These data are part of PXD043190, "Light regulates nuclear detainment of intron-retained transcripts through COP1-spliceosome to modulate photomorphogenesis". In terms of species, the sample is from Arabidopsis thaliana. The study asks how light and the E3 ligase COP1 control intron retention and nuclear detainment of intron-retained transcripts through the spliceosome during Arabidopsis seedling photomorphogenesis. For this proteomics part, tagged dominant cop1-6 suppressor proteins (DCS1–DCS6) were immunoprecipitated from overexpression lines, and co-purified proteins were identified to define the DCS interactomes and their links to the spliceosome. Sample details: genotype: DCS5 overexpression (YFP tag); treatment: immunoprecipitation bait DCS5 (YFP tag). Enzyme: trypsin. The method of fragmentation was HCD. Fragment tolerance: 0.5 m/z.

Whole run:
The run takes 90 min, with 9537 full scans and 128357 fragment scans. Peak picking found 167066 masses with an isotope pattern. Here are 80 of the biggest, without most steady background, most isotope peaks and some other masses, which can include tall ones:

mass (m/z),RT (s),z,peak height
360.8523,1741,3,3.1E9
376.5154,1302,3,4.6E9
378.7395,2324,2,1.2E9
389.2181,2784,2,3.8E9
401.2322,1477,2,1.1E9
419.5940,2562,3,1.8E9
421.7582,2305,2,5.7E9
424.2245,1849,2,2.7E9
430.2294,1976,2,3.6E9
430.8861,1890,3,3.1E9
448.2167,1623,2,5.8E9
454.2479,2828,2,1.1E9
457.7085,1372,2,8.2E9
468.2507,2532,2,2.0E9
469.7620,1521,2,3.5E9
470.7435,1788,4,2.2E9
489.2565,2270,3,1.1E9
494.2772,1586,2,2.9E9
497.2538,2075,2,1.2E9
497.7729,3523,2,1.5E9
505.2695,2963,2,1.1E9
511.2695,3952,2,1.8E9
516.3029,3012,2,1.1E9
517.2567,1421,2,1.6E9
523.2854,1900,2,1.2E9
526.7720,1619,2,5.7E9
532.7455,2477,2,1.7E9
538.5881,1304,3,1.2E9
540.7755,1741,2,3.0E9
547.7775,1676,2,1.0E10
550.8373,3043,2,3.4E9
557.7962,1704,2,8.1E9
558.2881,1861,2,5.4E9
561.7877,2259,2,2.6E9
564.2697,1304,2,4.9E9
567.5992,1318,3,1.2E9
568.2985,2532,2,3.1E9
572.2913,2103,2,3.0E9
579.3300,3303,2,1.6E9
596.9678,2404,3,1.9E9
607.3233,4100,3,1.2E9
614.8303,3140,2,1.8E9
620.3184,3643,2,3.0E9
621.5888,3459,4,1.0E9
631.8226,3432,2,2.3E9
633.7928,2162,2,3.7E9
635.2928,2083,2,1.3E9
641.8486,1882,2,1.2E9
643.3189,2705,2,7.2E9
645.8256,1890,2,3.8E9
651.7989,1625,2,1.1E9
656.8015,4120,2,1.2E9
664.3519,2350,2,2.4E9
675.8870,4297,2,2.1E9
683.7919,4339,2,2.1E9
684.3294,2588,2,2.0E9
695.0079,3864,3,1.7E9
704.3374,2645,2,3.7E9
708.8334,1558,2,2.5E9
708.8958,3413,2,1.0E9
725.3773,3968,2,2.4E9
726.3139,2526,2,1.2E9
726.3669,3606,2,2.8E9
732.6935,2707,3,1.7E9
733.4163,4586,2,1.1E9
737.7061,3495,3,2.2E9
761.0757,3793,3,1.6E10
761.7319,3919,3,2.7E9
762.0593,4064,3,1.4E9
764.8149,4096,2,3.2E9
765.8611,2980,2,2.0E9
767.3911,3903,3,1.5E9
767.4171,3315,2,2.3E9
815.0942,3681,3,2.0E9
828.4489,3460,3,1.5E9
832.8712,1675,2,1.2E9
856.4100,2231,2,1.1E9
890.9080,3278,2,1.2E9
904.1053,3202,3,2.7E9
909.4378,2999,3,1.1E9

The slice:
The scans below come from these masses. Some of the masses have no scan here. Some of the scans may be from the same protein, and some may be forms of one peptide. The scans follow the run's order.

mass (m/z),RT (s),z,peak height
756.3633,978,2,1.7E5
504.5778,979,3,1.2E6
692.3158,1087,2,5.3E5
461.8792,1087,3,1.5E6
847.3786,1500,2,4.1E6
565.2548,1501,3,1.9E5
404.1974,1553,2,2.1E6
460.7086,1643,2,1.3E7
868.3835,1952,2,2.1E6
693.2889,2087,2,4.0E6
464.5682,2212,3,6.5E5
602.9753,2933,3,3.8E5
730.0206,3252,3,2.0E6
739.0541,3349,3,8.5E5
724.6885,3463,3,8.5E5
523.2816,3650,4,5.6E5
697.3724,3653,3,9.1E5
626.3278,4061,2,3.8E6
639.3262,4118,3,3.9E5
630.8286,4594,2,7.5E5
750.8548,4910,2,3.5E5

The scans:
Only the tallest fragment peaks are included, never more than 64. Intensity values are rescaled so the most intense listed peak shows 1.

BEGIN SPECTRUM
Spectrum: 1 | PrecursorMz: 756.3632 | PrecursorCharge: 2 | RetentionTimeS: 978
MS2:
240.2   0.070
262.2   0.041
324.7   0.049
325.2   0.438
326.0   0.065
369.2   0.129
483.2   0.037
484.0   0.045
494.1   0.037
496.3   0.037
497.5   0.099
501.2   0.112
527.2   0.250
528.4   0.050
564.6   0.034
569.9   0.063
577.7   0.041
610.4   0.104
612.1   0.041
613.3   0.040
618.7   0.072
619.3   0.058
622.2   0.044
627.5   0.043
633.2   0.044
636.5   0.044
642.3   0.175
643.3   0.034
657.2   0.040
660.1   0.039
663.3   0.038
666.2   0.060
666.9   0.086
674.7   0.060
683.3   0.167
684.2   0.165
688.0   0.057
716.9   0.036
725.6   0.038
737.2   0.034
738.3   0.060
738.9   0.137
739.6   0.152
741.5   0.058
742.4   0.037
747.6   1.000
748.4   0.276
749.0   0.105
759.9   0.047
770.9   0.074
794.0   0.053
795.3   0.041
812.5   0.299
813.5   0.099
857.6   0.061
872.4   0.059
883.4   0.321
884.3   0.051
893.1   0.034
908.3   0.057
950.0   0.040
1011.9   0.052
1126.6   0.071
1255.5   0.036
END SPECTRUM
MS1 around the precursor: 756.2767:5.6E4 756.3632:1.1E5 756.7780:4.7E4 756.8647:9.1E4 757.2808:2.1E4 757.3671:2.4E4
Peak identities: 747.6: p-H2O^2; 883.4: y8; 812.5: y7; 527.2: y4; 642.3: y5; 369.2: b3-NH3; 501.2: b4; 813.5: y7 13C; 497.5: y9-H2O^2; 1126.6: y10; 741.5: y6; 884.3: y8 13C; 528.4: y4 13C; 612.1: b5-NH3; 795.3: y7-NH3; 483.2: b4-H2O; 643.3: y5 13C
ID: QEQDQAAVDSHRK (very strong, 99%)
Protein: 3-ketoacyl-CoA thiolase 2, peroxisomal (PED1, Q56WD9)

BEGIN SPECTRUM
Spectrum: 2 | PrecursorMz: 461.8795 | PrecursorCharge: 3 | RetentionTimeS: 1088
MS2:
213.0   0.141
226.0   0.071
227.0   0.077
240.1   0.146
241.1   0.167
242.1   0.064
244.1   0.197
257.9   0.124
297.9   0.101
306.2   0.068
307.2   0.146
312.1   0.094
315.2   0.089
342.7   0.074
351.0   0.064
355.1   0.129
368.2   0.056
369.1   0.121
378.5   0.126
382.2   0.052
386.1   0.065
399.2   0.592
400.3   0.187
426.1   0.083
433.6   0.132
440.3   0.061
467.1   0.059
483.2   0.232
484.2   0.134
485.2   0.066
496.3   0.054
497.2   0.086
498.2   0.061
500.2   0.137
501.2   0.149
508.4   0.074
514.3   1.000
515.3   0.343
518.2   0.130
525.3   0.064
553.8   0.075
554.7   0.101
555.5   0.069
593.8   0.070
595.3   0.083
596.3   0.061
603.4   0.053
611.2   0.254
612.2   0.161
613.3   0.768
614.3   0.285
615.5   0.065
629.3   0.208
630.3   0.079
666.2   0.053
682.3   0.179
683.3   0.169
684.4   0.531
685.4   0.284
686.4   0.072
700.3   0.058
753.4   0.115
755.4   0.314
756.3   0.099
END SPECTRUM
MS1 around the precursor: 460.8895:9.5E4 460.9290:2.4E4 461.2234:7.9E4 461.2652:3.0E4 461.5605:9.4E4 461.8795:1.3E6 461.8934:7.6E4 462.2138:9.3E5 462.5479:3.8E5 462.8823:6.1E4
Compared with scan 1, this peptide measures about 128.10 Da lighter. Recurring here: that scan's b4. Moved by the same mass: that scan's y4 to 399.2 (y3 here), y5 to 514.3 (y4 here), y6 to 613.3 (y5 here), y7 to 684.4 (y6 here), y8 to 755.4 (y7 here).
Peak identities: 514.3: y4; 613.3: y5; 399.2: y3; 684.4: y6; 515.3: y4 13C; 755.4: y7; 614.3: y5 13C; 685.4: y6 13C; 611.2: b5-H2O; 483.2: b4-H2O; 629.3: b5; 400.3: y3 13C; 682.3: b6-H2O; 241.1: b2-NH3; 501.2: b4; 240.1: b2-H2O; 307.2: y5^2; 500.2: y9^2; 378.5: y7^2; 756.3: y7 13C; 312.1: y2; 497.2: y4-NH3; 595.3: y5-H2O; 630.3: b5 13C; 342.7: y6^2; 700.3: b6; 368.2: b3-H2O; 496.3: y4-H2O; 382.2: y3-NH3
ID: QEQDQAAVDSHR (very strong, 99%)
Protein: 3-ketoacyl-CoA thiolase 2, peroxisomal (PED1, Q56WD9)

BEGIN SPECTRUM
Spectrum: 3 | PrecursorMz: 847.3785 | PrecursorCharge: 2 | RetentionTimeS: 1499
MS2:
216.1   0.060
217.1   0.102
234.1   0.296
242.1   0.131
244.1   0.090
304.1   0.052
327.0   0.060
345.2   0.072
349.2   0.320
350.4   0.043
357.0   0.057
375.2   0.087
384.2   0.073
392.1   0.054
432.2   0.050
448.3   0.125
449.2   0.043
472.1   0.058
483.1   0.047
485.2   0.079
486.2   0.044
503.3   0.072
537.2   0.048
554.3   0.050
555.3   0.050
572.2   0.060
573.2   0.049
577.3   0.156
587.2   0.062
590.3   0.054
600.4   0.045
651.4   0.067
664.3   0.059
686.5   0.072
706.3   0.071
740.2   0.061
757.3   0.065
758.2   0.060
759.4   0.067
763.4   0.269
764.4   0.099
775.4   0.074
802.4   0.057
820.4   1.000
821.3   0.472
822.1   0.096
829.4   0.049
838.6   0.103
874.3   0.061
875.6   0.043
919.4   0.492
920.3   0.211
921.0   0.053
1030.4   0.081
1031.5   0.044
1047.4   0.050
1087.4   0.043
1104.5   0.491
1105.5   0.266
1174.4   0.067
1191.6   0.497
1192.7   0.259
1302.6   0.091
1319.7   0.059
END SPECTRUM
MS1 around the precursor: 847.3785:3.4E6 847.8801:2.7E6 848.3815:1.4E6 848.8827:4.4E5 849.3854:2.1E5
Peak identities: 820.4: y8; 1191.6: y12; 919.4: y9; 1104.5: y11; 821.3: y8 13C; 349.2: y3; 234.1: y2; 763.4: y7; 1105.5: y11 13C; 1192.7: y12 13C; 920.3: y9 13C; 577.3: y5; 242.1: b3-H2O; 448.3: y4; 838.6: p-H2O^2; 217.1: y2-NH3; 764.4: y7 13C; 1302.6: y13-NH3; 375.2: b4; 1030.4: y10-NH3; 485.2: b5-H2O; 775.4: b8; 503.3: b5; 706.3: y6; 757.3: b8-H2O; 874.3: b9; 216.1: y2-H2O; 572.2: b6-H2O; 1319.7: y13; 802.4: y8-H2O; 590.3: b6; 1047.4: y10; 1031.5: y10-NH3 13C; 449.2: y4 13C; 350.4: y3 13C
ID: ASTDQSGQVGGEEVDSK (very strong, 99%)
Protein: PGR5-like protein 1B, chloroplastic (PGRL1B, Q8GYC7)

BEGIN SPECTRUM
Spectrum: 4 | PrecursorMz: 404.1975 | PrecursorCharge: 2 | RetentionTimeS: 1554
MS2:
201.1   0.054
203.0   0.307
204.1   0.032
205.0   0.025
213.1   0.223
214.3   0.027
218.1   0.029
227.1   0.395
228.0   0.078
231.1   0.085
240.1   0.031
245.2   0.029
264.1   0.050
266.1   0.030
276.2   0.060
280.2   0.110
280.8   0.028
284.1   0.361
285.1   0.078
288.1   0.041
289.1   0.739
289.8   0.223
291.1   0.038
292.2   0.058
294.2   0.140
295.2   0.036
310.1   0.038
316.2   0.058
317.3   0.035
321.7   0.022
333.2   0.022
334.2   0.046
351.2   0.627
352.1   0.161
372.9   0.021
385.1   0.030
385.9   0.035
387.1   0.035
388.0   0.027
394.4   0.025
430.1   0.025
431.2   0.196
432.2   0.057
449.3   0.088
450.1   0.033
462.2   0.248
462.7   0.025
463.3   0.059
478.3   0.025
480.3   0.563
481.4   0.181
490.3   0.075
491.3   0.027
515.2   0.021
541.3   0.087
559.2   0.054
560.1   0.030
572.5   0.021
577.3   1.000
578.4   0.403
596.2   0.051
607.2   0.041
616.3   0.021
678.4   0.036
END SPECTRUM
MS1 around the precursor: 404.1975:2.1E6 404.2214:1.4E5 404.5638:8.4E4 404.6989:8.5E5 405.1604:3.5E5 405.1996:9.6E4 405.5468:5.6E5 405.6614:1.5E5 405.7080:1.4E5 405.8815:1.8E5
Peak identities: 577.3: y5; 289.1: y5^2; 351.2: y3; 480.3: y4; 578.4: y5 13C; 203.0: a2; 462.2: y4-H2O; 213.1: b2-H2O; 481.4: y4 13C; 352.1: y3 13C; 294.2: y2; 280.2: y5-H2O^2; 231.1: b2; 276.2: y2-H2O; 334.2: y3-NH3; 310.1: b3-H2O; 678.4: y6; 333.2: y3-H2O
ID: ETPEGFK (very strong, 99%)
Protein: UDP-glucose 6-dehydrogenase 4 (UGD4, Q9FM01) (or a close relative)

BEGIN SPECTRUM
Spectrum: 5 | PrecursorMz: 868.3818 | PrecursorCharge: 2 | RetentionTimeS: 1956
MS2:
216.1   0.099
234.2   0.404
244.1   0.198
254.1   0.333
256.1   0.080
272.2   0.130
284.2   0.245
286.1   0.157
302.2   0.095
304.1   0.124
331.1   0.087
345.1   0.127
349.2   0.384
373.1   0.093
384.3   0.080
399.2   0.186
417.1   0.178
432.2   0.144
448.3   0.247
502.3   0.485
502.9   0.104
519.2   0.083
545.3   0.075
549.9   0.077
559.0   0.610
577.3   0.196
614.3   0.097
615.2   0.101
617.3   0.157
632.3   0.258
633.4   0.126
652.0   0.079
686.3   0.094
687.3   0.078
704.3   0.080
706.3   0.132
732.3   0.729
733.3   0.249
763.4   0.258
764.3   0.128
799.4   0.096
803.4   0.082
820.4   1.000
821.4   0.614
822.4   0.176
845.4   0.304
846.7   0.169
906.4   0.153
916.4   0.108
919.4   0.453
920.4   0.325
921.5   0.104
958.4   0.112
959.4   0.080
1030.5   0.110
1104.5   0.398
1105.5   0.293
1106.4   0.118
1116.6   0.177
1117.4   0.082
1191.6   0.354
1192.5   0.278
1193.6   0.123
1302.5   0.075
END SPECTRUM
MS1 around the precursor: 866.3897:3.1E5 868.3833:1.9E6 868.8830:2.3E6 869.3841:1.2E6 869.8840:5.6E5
Compared with scan 3, this peptide measures about 42.01 Da heavier. Recurring here: that scan's y4, y5, y6, y7, y8, y9, y11 and y12. Shifted by that mass: that scan's b4 to 417.1, b5 to 545.3, b6 to 632.3, b9 to 916.4.
Peak identities: 820.4: y8; 821.4: y8 13C; 919.4: y9; 234.2: y2; 1104.5: y11; 349.2: y3; 1191.6: y12; 920.4: y9 13C; 1105.5: y11 13C; 1192.5: y12 13C; 632.3: b6; 763.4: y7; 448.3: y4; 284.2: b3-H2O; 577.3: y5; 399.2: b4-H2O; 417.1: b4; 706.3: y6; 764.3: y7 13C; 633.4: b6 13C; 1030.5: b11; 916.4: b9; 615.2: b6-NH3; 216.1: y2-H2O; 614.3: b6-H2O; 799.4: b8-H2O; 302.2: b3; 545.3: b5; 1302.5: y13-NH3
ID: (+42.01)-ASTDQSGQVGGEEVDSK (moderate, 75%); alternatively something else (very weak, 25%)
Protein: PGR5-like protein 1B, chloroplastic (PGRL1B, Q8GYC7), if the peptide is right

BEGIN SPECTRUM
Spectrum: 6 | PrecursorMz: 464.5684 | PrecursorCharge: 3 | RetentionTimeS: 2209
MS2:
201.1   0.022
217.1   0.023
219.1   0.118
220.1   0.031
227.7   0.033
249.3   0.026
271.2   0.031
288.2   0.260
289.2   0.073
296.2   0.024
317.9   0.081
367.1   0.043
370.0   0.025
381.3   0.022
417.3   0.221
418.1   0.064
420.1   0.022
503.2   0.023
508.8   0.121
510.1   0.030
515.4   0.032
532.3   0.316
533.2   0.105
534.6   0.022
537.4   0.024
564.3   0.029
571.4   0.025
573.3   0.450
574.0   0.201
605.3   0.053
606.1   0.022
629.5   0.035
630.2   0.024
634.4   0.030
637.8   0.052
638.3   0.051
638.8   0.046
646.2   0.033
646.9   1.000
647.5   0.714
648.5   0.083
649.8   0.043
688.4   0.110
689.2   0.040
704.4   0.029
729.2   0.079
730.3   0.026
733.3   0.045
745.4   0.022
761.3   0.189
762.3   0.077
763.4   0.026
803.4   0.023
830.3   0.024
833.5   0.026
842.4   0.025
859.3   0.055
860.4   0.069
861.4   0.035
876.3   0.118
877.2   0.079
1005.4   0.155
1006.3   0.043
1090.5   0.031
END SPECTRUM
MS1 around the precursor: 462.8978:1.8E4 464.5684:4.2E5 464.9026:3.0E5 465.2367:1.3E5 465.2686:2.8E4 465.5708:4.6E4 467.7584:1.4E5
Peak identities: 646.9: y11^2; 573.3: y10^2; 532.3: y4 or b4; 288.2: y2; 417.3: y3; 761.3: b7; 508.8: y9^2; 219.1: a2; 688.4: y6; 762.3: b7 13C; 418.1: y3 13C; 271.2: y2-NH3; 704.4: b6; 803.4: y7; 381.3: b7^2
ID: VFERGDGVDELR (very strong, 99%)
Protein: 3-ketoacyl-CoA thiolase 2, peroxisomal (PED1, Q56WD9)

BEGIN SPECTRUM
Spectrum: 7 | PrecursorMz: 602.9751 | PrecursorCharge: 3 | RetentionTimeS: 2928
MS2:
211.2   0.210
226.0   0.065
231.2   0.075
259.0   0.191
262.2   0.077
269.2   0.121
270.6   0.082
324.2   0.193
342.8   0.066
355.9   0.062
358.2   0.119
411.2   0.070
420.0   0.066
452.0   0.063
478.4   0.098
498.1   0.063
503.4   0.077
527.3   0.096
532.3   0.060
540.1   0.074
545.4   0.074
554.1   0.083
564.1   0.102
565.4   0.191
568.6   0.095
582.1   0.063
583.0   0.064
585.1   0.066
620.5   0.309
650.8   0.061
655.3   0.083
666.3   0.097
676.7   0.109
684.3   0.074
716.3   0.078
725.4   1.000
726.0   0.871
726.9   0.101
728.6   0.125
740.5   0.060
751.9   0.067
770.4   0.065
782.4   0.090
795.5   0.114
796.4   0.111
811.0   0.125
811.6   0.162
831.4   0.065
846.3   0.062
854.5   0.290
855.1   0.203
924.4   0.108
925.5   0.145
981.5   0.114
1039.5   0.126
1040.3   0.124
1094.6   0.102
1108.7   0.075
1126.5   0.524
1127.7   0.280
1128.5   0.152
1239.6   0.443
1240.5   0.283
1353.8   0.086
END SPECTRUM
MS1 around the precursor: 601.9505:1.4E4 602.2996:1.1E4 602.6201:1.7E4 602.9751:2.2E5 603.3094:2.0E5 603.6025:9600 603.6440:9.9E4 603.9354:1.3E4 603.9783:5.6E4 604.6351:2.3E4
Peak identities: 725.4: y12^2; 1126.5: y9; 1239.6: y10; 620.5: y10^2; 854.5: y15^2; 1240.5: y10 13C; 1127.7: y9 13C; 1039.5: y8; 811.0: y14^2; 358.2: b4; 795.5: y6; 676.7: y11^2; 924.4: y7; 564.1: y9^2; 666.3: y5; 782.4: y13^2; 503.4: y4; 226.0: b3-H2O
ID: VSGNPILSDEEYDKLK (very strong, 99%)
Protein: PGR5-like protein 1B, chloroplastic (PGRL1B, Q8GYC7)

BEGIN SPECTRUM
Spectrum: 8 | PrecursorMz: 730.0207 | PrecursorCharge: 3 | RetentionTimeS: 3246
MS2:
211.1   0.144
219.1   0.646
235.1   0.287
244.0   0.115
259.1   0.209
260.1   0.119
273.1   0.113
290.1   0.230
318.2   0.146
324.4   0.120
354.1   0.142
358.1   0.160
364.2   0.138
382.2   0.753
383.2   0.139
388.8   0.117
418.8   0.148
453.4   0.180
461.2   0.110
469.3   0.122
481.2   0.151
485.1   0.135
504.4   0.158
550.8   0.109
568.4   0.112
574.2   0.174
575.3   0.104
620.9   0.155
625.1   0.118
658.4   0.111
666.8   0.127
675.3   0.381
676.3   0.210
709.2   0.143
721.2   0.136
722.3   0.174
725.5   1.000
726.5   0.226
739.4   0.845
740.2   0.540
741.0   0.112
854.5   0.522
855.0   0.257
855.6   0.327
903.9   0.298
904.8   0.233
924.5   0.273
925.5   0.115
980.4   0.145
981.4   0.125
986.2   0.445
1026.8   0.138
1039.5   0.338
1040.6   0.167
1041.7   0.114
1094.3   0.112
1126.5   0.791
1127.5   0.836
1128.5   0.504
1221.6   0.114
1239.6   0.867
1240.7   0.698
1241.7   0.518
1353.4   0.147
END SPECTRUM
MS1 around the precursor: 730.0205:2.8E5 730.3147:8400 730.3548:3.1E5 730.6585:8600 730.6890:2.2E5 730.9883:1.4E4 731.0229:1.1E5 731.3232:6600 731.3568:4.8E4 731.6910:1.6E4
Relative to scan 7, this peptide measures about 381.14 Da heavier. Recurring here: scan 7's y7, y8, y9, y10, y12^2 and y15^2. Moved by the same mass: that scan's b4 to 739.4 (b7 here).
Peak identities: 725.5: y12^2; 1239.6: y10; 739.4: b7; 1126.5: y9; 382.2: b3; 1240.7: y10 13C; 219.1: b2; 854.5: y15^2; 1039.5: y8; 903.9: y16^2; 924.5: y7; 722.3: b7-NH3; 1040.6: y8 13C; 481.2: b4; 354.1: a3; 383.2: b3 13C; 364.2: b3-H2O; 925.5: y7 13C; 1221.6: y10-H2O
ID: M(+15.99)AYVSGNPILSDEEYDKLK (very strong, 99%)
Protein: PGR5-like protein 1B, chloroplastic (PGRL1B, Q8GYC7)

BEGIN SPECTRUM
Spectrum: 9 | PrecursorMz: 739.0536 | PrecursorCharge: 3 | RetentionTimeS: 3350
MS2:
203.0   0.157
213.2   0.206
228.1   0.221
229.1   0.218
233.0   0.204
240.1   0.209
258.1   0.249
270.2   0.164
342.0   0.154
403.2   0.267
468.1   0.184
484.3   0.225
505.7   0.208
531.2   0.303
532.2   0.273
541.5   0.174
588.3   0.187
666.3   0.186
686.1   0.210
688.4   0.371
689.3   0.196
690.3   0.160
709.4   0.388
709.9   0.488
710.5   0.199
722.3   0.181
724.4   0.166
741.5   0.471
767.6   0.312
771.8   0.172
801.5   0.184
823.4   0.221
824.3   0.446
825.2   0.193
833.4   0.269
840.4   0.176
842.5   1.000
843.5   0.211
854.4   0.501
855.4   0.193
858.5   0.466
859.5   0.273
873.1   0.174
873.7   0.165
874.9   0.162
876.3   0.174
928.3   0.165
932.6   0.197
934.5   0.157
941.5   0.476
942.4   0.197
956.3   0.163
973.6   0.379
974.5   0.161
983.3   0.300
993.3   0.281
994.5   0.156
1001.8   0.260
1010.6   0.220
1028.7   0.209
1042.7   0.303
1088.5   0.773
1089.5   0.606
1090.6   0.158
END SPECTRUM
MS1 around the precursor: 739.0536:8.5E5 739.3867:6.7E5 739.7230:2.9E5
Peak identities: 842.5: b16^2 or b8; 1088.5: y10; 1089.5: y10 13C; 941.5: b9 or b18^2; 741.5: b7; 858.5: y8; 973.6: y9; 688.4: y6; 1042.7: b20^2; 531.2: b5; 859.5: y8 13C; 833.4: b16-H2O^2; 403.2: b4; 233.0: y2; 932.6: b18-H2O^2; 689.3: y6 13C; 801.5: y7; 724.4: b7-NH3; 974.5: y9 13C
ID: TGDEKPITVSVDDGIRPTTTL (very strong, 99%)
Protein: 3-ketoacyl-CoA thiolase 2, peroxisomal (PED1, Q56WD9)

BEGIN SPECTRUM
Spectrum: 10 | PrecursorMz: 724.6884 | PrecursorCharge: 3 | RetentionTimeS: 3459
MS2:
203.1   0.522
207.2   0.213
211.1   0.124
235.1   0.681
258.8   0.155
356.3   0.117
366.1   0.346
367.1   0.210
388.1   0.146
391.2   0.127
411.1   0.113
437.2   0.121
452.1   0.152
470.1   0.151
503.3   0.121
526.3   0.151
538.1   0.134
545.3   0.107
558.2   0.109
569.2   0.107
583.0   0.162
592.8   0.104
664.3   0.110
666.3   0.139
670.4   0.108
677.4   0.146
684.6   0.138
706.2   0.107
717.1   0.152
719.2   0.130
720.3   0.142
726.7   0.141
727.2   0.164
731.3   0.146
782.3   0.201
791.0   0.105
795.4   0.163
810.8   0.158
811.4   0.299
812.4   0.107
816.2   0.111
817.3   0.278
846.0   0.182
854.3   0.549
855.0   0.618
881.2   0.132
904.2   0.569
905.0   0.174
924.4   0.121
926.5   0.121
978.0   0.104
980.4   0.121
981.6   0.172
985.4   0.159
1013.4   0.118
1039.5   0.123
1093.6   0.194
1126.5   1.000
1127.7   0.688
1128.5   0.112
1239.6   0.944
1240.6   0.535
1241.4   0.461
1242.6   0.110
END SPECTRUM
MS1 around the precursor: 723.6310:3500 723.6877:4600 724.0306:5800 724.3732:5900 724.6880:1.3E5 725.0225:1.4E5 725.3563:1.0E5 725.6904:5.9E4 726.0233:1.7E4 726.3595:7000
Compared with scan 8, this peptide measures about 16.00 Da lighter. The peaks in common include that scan's y7, y8, y9, y10, y15^2 and y16^2. Moved by the same mass: scan 8's b2 to 203.1, b3 to 366.1.
Peak identities: 1126.5: y9; 1239.6: y10; 1127.7: y9 13C; 904.2: y16^2; 854.3: y15^2; 1240.6: y10 13C; 203.1: b2; 366.1: b3; 811.4: y14^2; 782.3: y13^2; 795.4: y6; 985.4: y17^2; 666.3: y5; 1039.5: y8; 924.4: y7; 503.3: y4; 1013.4: b18^2
ID: MAYVSGNPILSDEEYDKLK (very strong, 99%)
Protein: PGR5-like protein 1B, chloroplastic (PGRL1B, Q8GYC7)

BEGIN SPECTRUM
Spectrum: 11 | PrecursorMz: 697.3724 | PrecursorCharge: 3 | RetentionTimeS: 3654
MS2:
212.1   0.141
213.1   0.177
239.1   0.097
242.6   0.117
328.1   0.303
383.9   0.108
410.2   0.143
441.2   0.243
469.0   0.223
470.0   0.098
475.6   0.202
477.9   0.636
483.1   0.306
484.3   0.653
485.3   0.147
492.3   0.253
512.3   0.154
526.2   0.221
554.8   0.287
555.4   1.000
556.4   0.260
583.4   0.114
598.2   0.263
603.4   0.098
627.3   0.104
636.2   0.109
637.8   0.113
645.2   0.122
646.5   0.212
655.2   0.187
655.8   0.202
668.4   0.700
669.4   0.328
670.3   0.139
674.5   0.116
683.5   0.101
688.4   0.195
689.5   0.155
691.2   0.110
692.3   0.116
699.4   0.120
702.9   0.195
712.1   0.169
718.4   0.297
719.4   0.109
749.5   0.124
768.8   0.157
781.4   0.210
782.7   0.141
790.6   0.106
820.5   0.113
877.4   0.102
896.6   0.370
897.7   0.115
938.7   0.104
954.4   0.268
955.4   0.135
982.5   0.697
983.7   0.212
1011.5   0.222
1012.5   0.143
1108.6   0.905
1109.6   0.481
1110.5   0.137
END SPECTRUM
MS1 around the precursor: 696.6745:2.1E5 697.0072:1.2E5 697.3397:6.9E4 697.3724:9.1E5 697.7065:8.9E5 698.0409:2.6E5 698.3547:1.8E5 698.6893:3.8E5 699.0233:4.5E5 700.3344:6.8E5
Peak identities: 555.4: y5; 1108.6: y10; 668.4: y6; 982.5: b8; 484.3: y4; 1109.6: y10 13C; 896.6: y8; 669.4: y6 13C; 328.1: b3; 718.4: b6; 554.8: y10^2; 556.4: y5 13C; 1011.5: y9; 983.7: b8 13C; 646.5: b11-H2O^2; 781.4: y7; 655.8: b11^2; 702.9: b12-H2O^2; 712.1: b12^2; 768.8: b13^2; 485.3: y4 13C; 410.2: b7^2; 1012.5: y9 13C; 897.7: y8 13C; 719.4: b6 13C; 603.4: b5
ID: RGNFKDTYPDDLLAPVLR (very strong, 99%)
Protein: 3-ketoacyl-CoA thiolase 2, peroxisomal (PED1, Q56WD9)

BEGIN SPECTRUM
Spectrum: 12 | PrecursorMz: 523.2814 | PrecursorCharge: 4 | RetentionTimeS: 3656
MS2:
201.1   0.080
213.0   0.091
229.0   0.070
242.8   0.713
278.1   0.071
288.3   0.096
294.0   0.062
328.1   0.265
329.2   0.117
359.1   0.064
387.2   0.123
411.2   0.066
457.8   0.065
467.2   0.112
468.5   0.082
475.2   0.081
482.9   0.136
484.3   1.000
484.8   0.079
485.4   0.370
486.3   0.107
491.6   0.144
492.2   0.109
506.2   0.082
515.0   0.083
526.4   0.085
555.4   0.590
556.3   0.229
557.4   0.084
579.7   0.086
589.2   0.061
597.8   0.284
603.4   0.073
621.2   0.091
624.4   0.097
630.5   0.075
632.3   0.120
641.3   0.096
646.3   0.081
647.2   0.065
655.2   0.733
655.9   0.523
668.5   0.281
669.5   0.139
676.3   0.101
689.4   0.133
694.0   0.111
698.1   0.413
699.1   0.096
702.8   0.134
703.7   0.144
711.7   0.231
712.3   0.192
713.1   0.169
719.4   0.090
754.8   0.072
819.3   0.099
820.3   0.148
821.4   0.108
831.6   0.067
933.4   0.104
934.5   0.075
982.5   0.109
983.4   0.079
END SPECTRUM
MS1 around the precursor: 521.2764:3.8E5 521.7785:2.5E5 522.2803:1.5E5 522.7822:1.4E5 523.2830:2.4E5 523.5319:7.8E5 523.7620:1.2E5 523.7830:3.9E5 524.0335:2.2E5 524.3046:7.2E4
Same neutral mass as scan 11, at another charge and at about the same time. The peaks in common include that scan's b3, b5, b8, b12^2, y4, y5 and y6.
Peak identities: 484.3: y4; 655.2: b11^2; 242.8: y4^2; 555.4: y5; 597.8: b10^2; 668.5: y6; 328.1: b3; 556.3: y5 13C; 712.3: b12^2; 669.5: y6 13C; 702.8: b12-H2O^2; 387.2: y3; 982.5: b8; 819.3: b7; 288.3: y2; 506.2: y9^2; 475.2: b4; 646.3: b11-H2O^2; 983.4: b8 13C; 603.4: b5; 278.1: y5^2
ID: RGNFKDTYPDDLLAPVLR (very strong, 99%)
Protein: 3-ketoacyl-CoA thiolase 2, peroxisomal (PED1, Q56WD9)

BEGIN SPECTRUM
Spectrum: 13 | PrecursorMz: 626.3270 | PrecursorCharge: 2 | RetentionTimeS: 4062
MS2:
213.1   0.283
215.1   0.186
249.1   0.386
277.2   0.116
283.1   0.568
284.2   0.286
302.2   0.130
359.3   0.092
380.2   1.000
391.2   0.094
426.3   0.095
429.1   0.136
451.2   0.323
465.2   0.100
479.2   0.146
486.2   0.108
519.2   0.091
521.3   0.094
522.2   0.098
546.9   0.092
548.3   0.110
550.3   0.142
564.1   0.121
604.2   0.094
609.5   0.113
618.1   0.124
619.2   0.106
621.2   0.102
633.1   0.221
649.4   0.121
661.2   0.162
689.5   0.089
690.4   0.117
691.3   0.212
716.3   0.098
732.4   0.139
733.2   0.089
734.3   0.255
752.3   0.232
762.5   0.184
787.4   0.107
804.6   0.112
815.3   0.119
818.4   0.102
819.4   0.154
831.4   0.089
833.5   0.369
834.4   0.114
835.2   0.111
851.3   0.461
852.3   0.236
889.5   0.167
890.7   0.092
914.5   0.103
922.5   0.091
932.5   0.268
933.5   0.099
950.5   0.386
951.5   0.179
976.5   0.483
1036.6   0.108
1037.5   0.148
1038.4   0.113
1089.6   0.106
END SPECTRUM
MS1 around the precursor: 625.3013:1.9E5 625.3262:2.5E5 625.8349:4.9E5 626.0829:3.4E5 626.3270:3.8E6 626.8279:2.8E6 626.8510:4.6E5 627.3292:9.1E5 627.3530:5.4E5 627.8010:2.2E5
Peak identities: 851.3: b8; 950.5: y9; 833.5: b8-H2O; 932.5: b9-H2O or y9-H2O; 734.3: b7-H2O; 852.3: b8 13C; 752.3: b7; 951.5: y9 13C; 302.2: y3 or b3; 834.4: b8-H2O 13C; 787.4: y8; 465.2: b4; 522.2: b5
ID: TSLYGDDVVIVA (very strong, 99%)
Protein: 3-ketoacyl-CoA thiolase 2, peroxisomal (PED1, Q56WD9)

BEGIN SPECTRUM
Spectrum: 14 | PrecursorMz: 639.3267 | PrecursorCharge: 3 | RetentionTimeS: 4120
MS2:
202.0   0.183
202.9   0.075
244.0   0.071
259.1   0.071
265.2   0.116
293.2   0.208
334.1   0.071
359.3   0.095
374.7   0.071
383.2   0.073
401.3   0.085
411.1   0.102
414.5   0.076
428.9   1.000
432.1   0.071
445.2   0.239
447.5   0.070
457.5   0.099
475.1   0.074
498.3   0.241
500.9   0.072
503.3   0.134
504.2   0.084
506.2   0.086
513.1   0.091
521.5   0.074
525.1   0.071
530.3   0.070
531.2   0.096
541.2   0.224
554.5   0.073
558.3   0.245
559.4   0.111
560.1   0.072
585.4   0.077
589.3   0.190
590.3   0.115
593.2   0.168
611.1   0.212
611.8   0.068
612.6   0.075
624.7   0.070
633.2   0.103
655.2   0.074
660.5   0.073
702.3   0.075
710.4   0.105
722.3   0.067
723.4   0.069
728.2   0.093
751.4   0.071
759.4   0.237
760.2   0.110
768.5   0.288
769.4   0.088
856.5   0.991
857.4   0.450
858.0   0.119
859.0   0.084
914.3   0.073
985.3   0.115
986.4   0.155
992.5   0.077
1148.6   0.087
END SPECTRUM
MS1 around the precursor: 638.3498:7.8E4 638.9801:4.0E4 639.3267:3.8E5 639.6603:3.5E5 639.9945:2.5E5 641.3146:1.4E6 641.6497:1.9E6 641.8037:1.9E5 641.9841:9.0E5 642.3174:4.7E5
Peak identities: 428.9: y8^2; 856.5: y8; 857.4: y8 13C; 768.5: b7; 558.3: b5; 445.2: b4; 759.4: y7; 541.2: b5-NH3; 589.3: y5; 202.0: b2; 858.0: y15^2; 559.4: b5 13C; 531.2: b9^2; 359.3: y3; 769.4: b7 13C; 1148.6: y10; 702.3: y6; 655.2: b6; 751.4: b7-NH3
ID: NSDQLPIYEPGLDDIVK (very strong, 99%)
Protein: UDP-glucose 6-dehydrogenase 4 (UGD4, Q9FM01)

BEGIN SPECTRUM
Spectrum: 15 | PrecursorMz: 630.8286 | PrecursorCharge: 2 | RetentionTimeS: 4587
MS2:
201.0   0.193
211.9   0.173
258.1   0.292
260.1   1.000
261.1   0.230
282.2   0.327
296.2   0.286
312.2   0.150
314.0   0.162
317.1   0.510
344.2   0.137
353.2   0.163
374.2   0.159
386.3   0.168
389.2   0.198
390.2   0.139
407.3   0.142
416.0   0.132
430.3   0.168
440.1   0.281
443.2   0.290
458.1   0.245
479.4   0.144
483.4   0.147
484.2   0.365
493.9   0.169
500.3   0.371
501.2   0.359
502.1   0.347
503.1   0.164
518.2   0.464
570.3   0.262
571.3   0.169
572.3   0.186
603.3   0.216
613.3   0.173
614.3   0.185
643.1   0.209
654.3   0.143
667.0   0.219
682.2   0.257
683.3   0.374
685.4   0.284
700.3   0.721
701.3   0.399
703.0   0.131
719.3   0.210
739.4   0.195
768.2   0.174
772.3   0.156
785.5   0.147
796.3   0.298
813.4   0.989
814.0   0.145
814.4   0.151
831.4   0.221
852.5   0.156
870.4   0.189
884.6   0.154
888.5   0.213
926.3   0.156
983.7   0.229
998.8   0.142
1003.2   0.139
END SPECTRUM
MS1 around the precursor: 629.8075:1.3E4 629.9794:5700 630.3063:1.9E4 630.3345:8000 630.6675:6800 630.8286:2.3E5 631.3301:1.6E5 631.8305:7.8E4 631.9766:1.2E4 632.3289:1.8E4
Peak identities: 260.1: y2; 813.4: b7-H2O; 700.3: b6-H2O; 317.1: y3; 518.2: b4; 701.3: b6-H2O 13C; 500.3: b4-H2O; 258.1: b2; 831.4: b7; 389.2: b3; 614.3: b5-NH3; 613.3: y6-NH3 or b5-H2O; 430.3: y4
ID: QEMELSLIGLQ (very strong, 99%)
Protein: ADP-ribosylation factor-like protein 8a (ARL8A, Q8VY57) (or a close relative)

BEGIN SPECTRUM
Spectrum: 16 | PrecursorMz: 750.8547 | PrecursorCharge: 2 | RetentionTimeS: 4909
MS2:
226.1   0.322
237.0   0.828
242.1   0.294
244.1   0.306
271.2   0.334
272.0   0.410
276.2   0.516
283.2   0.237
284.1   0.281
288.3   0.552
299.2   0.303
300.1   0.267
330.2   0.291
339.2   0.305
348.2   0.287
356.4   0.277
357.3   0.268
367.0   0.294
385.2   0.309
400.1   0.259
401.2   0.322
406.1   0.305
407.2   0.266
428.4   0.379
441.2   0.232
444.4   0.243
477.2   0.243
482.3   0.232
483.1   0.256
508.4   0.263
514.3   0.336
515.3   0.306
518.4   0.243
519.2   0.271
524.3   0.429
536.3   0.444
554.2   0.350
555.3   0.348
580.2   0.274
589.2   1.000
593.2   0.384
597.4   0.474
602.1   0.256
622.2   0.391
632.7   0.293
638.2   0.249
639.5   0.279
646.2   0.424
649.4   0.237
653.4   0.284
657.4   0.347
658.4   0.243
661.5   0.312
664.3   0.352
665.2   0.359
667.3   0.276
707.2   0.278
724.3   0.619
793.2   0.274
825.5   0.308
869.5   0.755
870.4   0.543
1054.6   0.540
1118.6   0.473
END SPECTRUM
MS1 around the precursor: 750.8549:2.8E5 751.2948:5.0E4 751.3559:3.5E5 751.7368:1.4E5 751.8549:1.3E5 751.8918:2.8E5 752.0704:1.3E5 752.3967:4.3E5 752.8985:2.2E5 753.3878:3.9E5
Peak identities: 237.0: y2; 724.3: b7; 276.2: b3; 536.3: y5; 664.3: y7; 554.2: b5; 348.2: y3-H2O; 667.3: b6; 519.2: y5-NH3; 649.4: b6-H2O
ID: AGFYDIGIGAGLESM (very strong, 99%)
Protein: 3-ketoacyl-CoA thiolase 2, peroxisomal (PED1, Q56WD9) (or a close relative)

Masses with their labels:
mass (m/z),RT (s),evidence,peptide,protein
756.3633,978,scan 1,QEQDQAAVDSHRK,PED1
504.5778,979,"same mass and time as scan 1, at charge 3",QEQDQAAVDSHRK,PED1
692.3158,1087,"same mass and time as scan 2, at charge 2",QEQDQAAVDSHR,PED1
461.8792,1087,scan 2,QEQDQAAVDSHR,PED1
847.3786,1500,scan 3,ASTDQSGQVGGEEVDSK,PGRL1B
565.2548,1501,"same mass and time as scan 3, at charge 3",ASTDQSGQVGGEEVDSK,PGRL1B
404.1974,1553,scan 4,ETPEGFK,UGD4 (or a close relative)
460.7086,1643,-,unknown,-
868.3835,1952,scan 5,(+42.01)-ASTDQSGQVGGEEVDSK (uncertain),"PGRL1B, if the peptide is right"
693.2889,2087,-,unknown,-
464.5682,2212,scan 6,VFERGDGVDELR,PED1
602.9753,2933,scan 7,VSGNPILSDEEYDKLK,PGRL1B
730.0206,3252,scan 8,M(+15.99)AYVSGNPILSDEEYDKLK,PGRL1B
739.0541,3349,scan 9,TGDEKPITVSVDDGIRPTTTL,PED1
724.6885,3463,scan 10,MAYVSGNPILSDEEYDKLK,PGRL1B
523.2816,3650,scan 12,RGNFKDTYPDDLLAPVLR,PED1
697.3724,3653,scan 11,RGNFKDTYPDDLLAPVLR,PED1
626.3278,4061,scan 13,TSLYGDDVVIVA,PED1
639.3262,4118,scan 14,NSDQLPIYEPGLDDIVK,UGD4
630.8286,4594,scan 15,QEMELSLIGLQ,ARL8A (or a close relative)
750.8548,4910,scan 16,AGFYDIGIGAGLESM,PED1 (or a close relative)

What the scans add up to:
- Scans 1, 2, 6, 9, 11, 12, 13 and 16: 7 peptides of 3-ketoacyl-CoA thiolase 2, peroxisomal (PED1, Q56WD9). These scans cover residues 45-56, 67-84, 154-168, 212-224, 250-270 and 435-446 of its 462 residues. 1 of the peptides could also come from a close relative.
- Scans 3, 7, 8 and 10: 3 peptides of PGR5-like protein 1B, chloroplastic (PGRL1B, Q8GYC7). These scans cover residues 50-66 and 137-155 of its 313 residues. Scan 5 may belong here too.
- Scans 4 and 14: 2 peptides of UDP-glucose 6-dehydrogenase 4 (UGD4, Q9FM01). These scans cover residues 43-59 and 180-186 of its 480 residues. 1 of the peptides could also come from a close relative.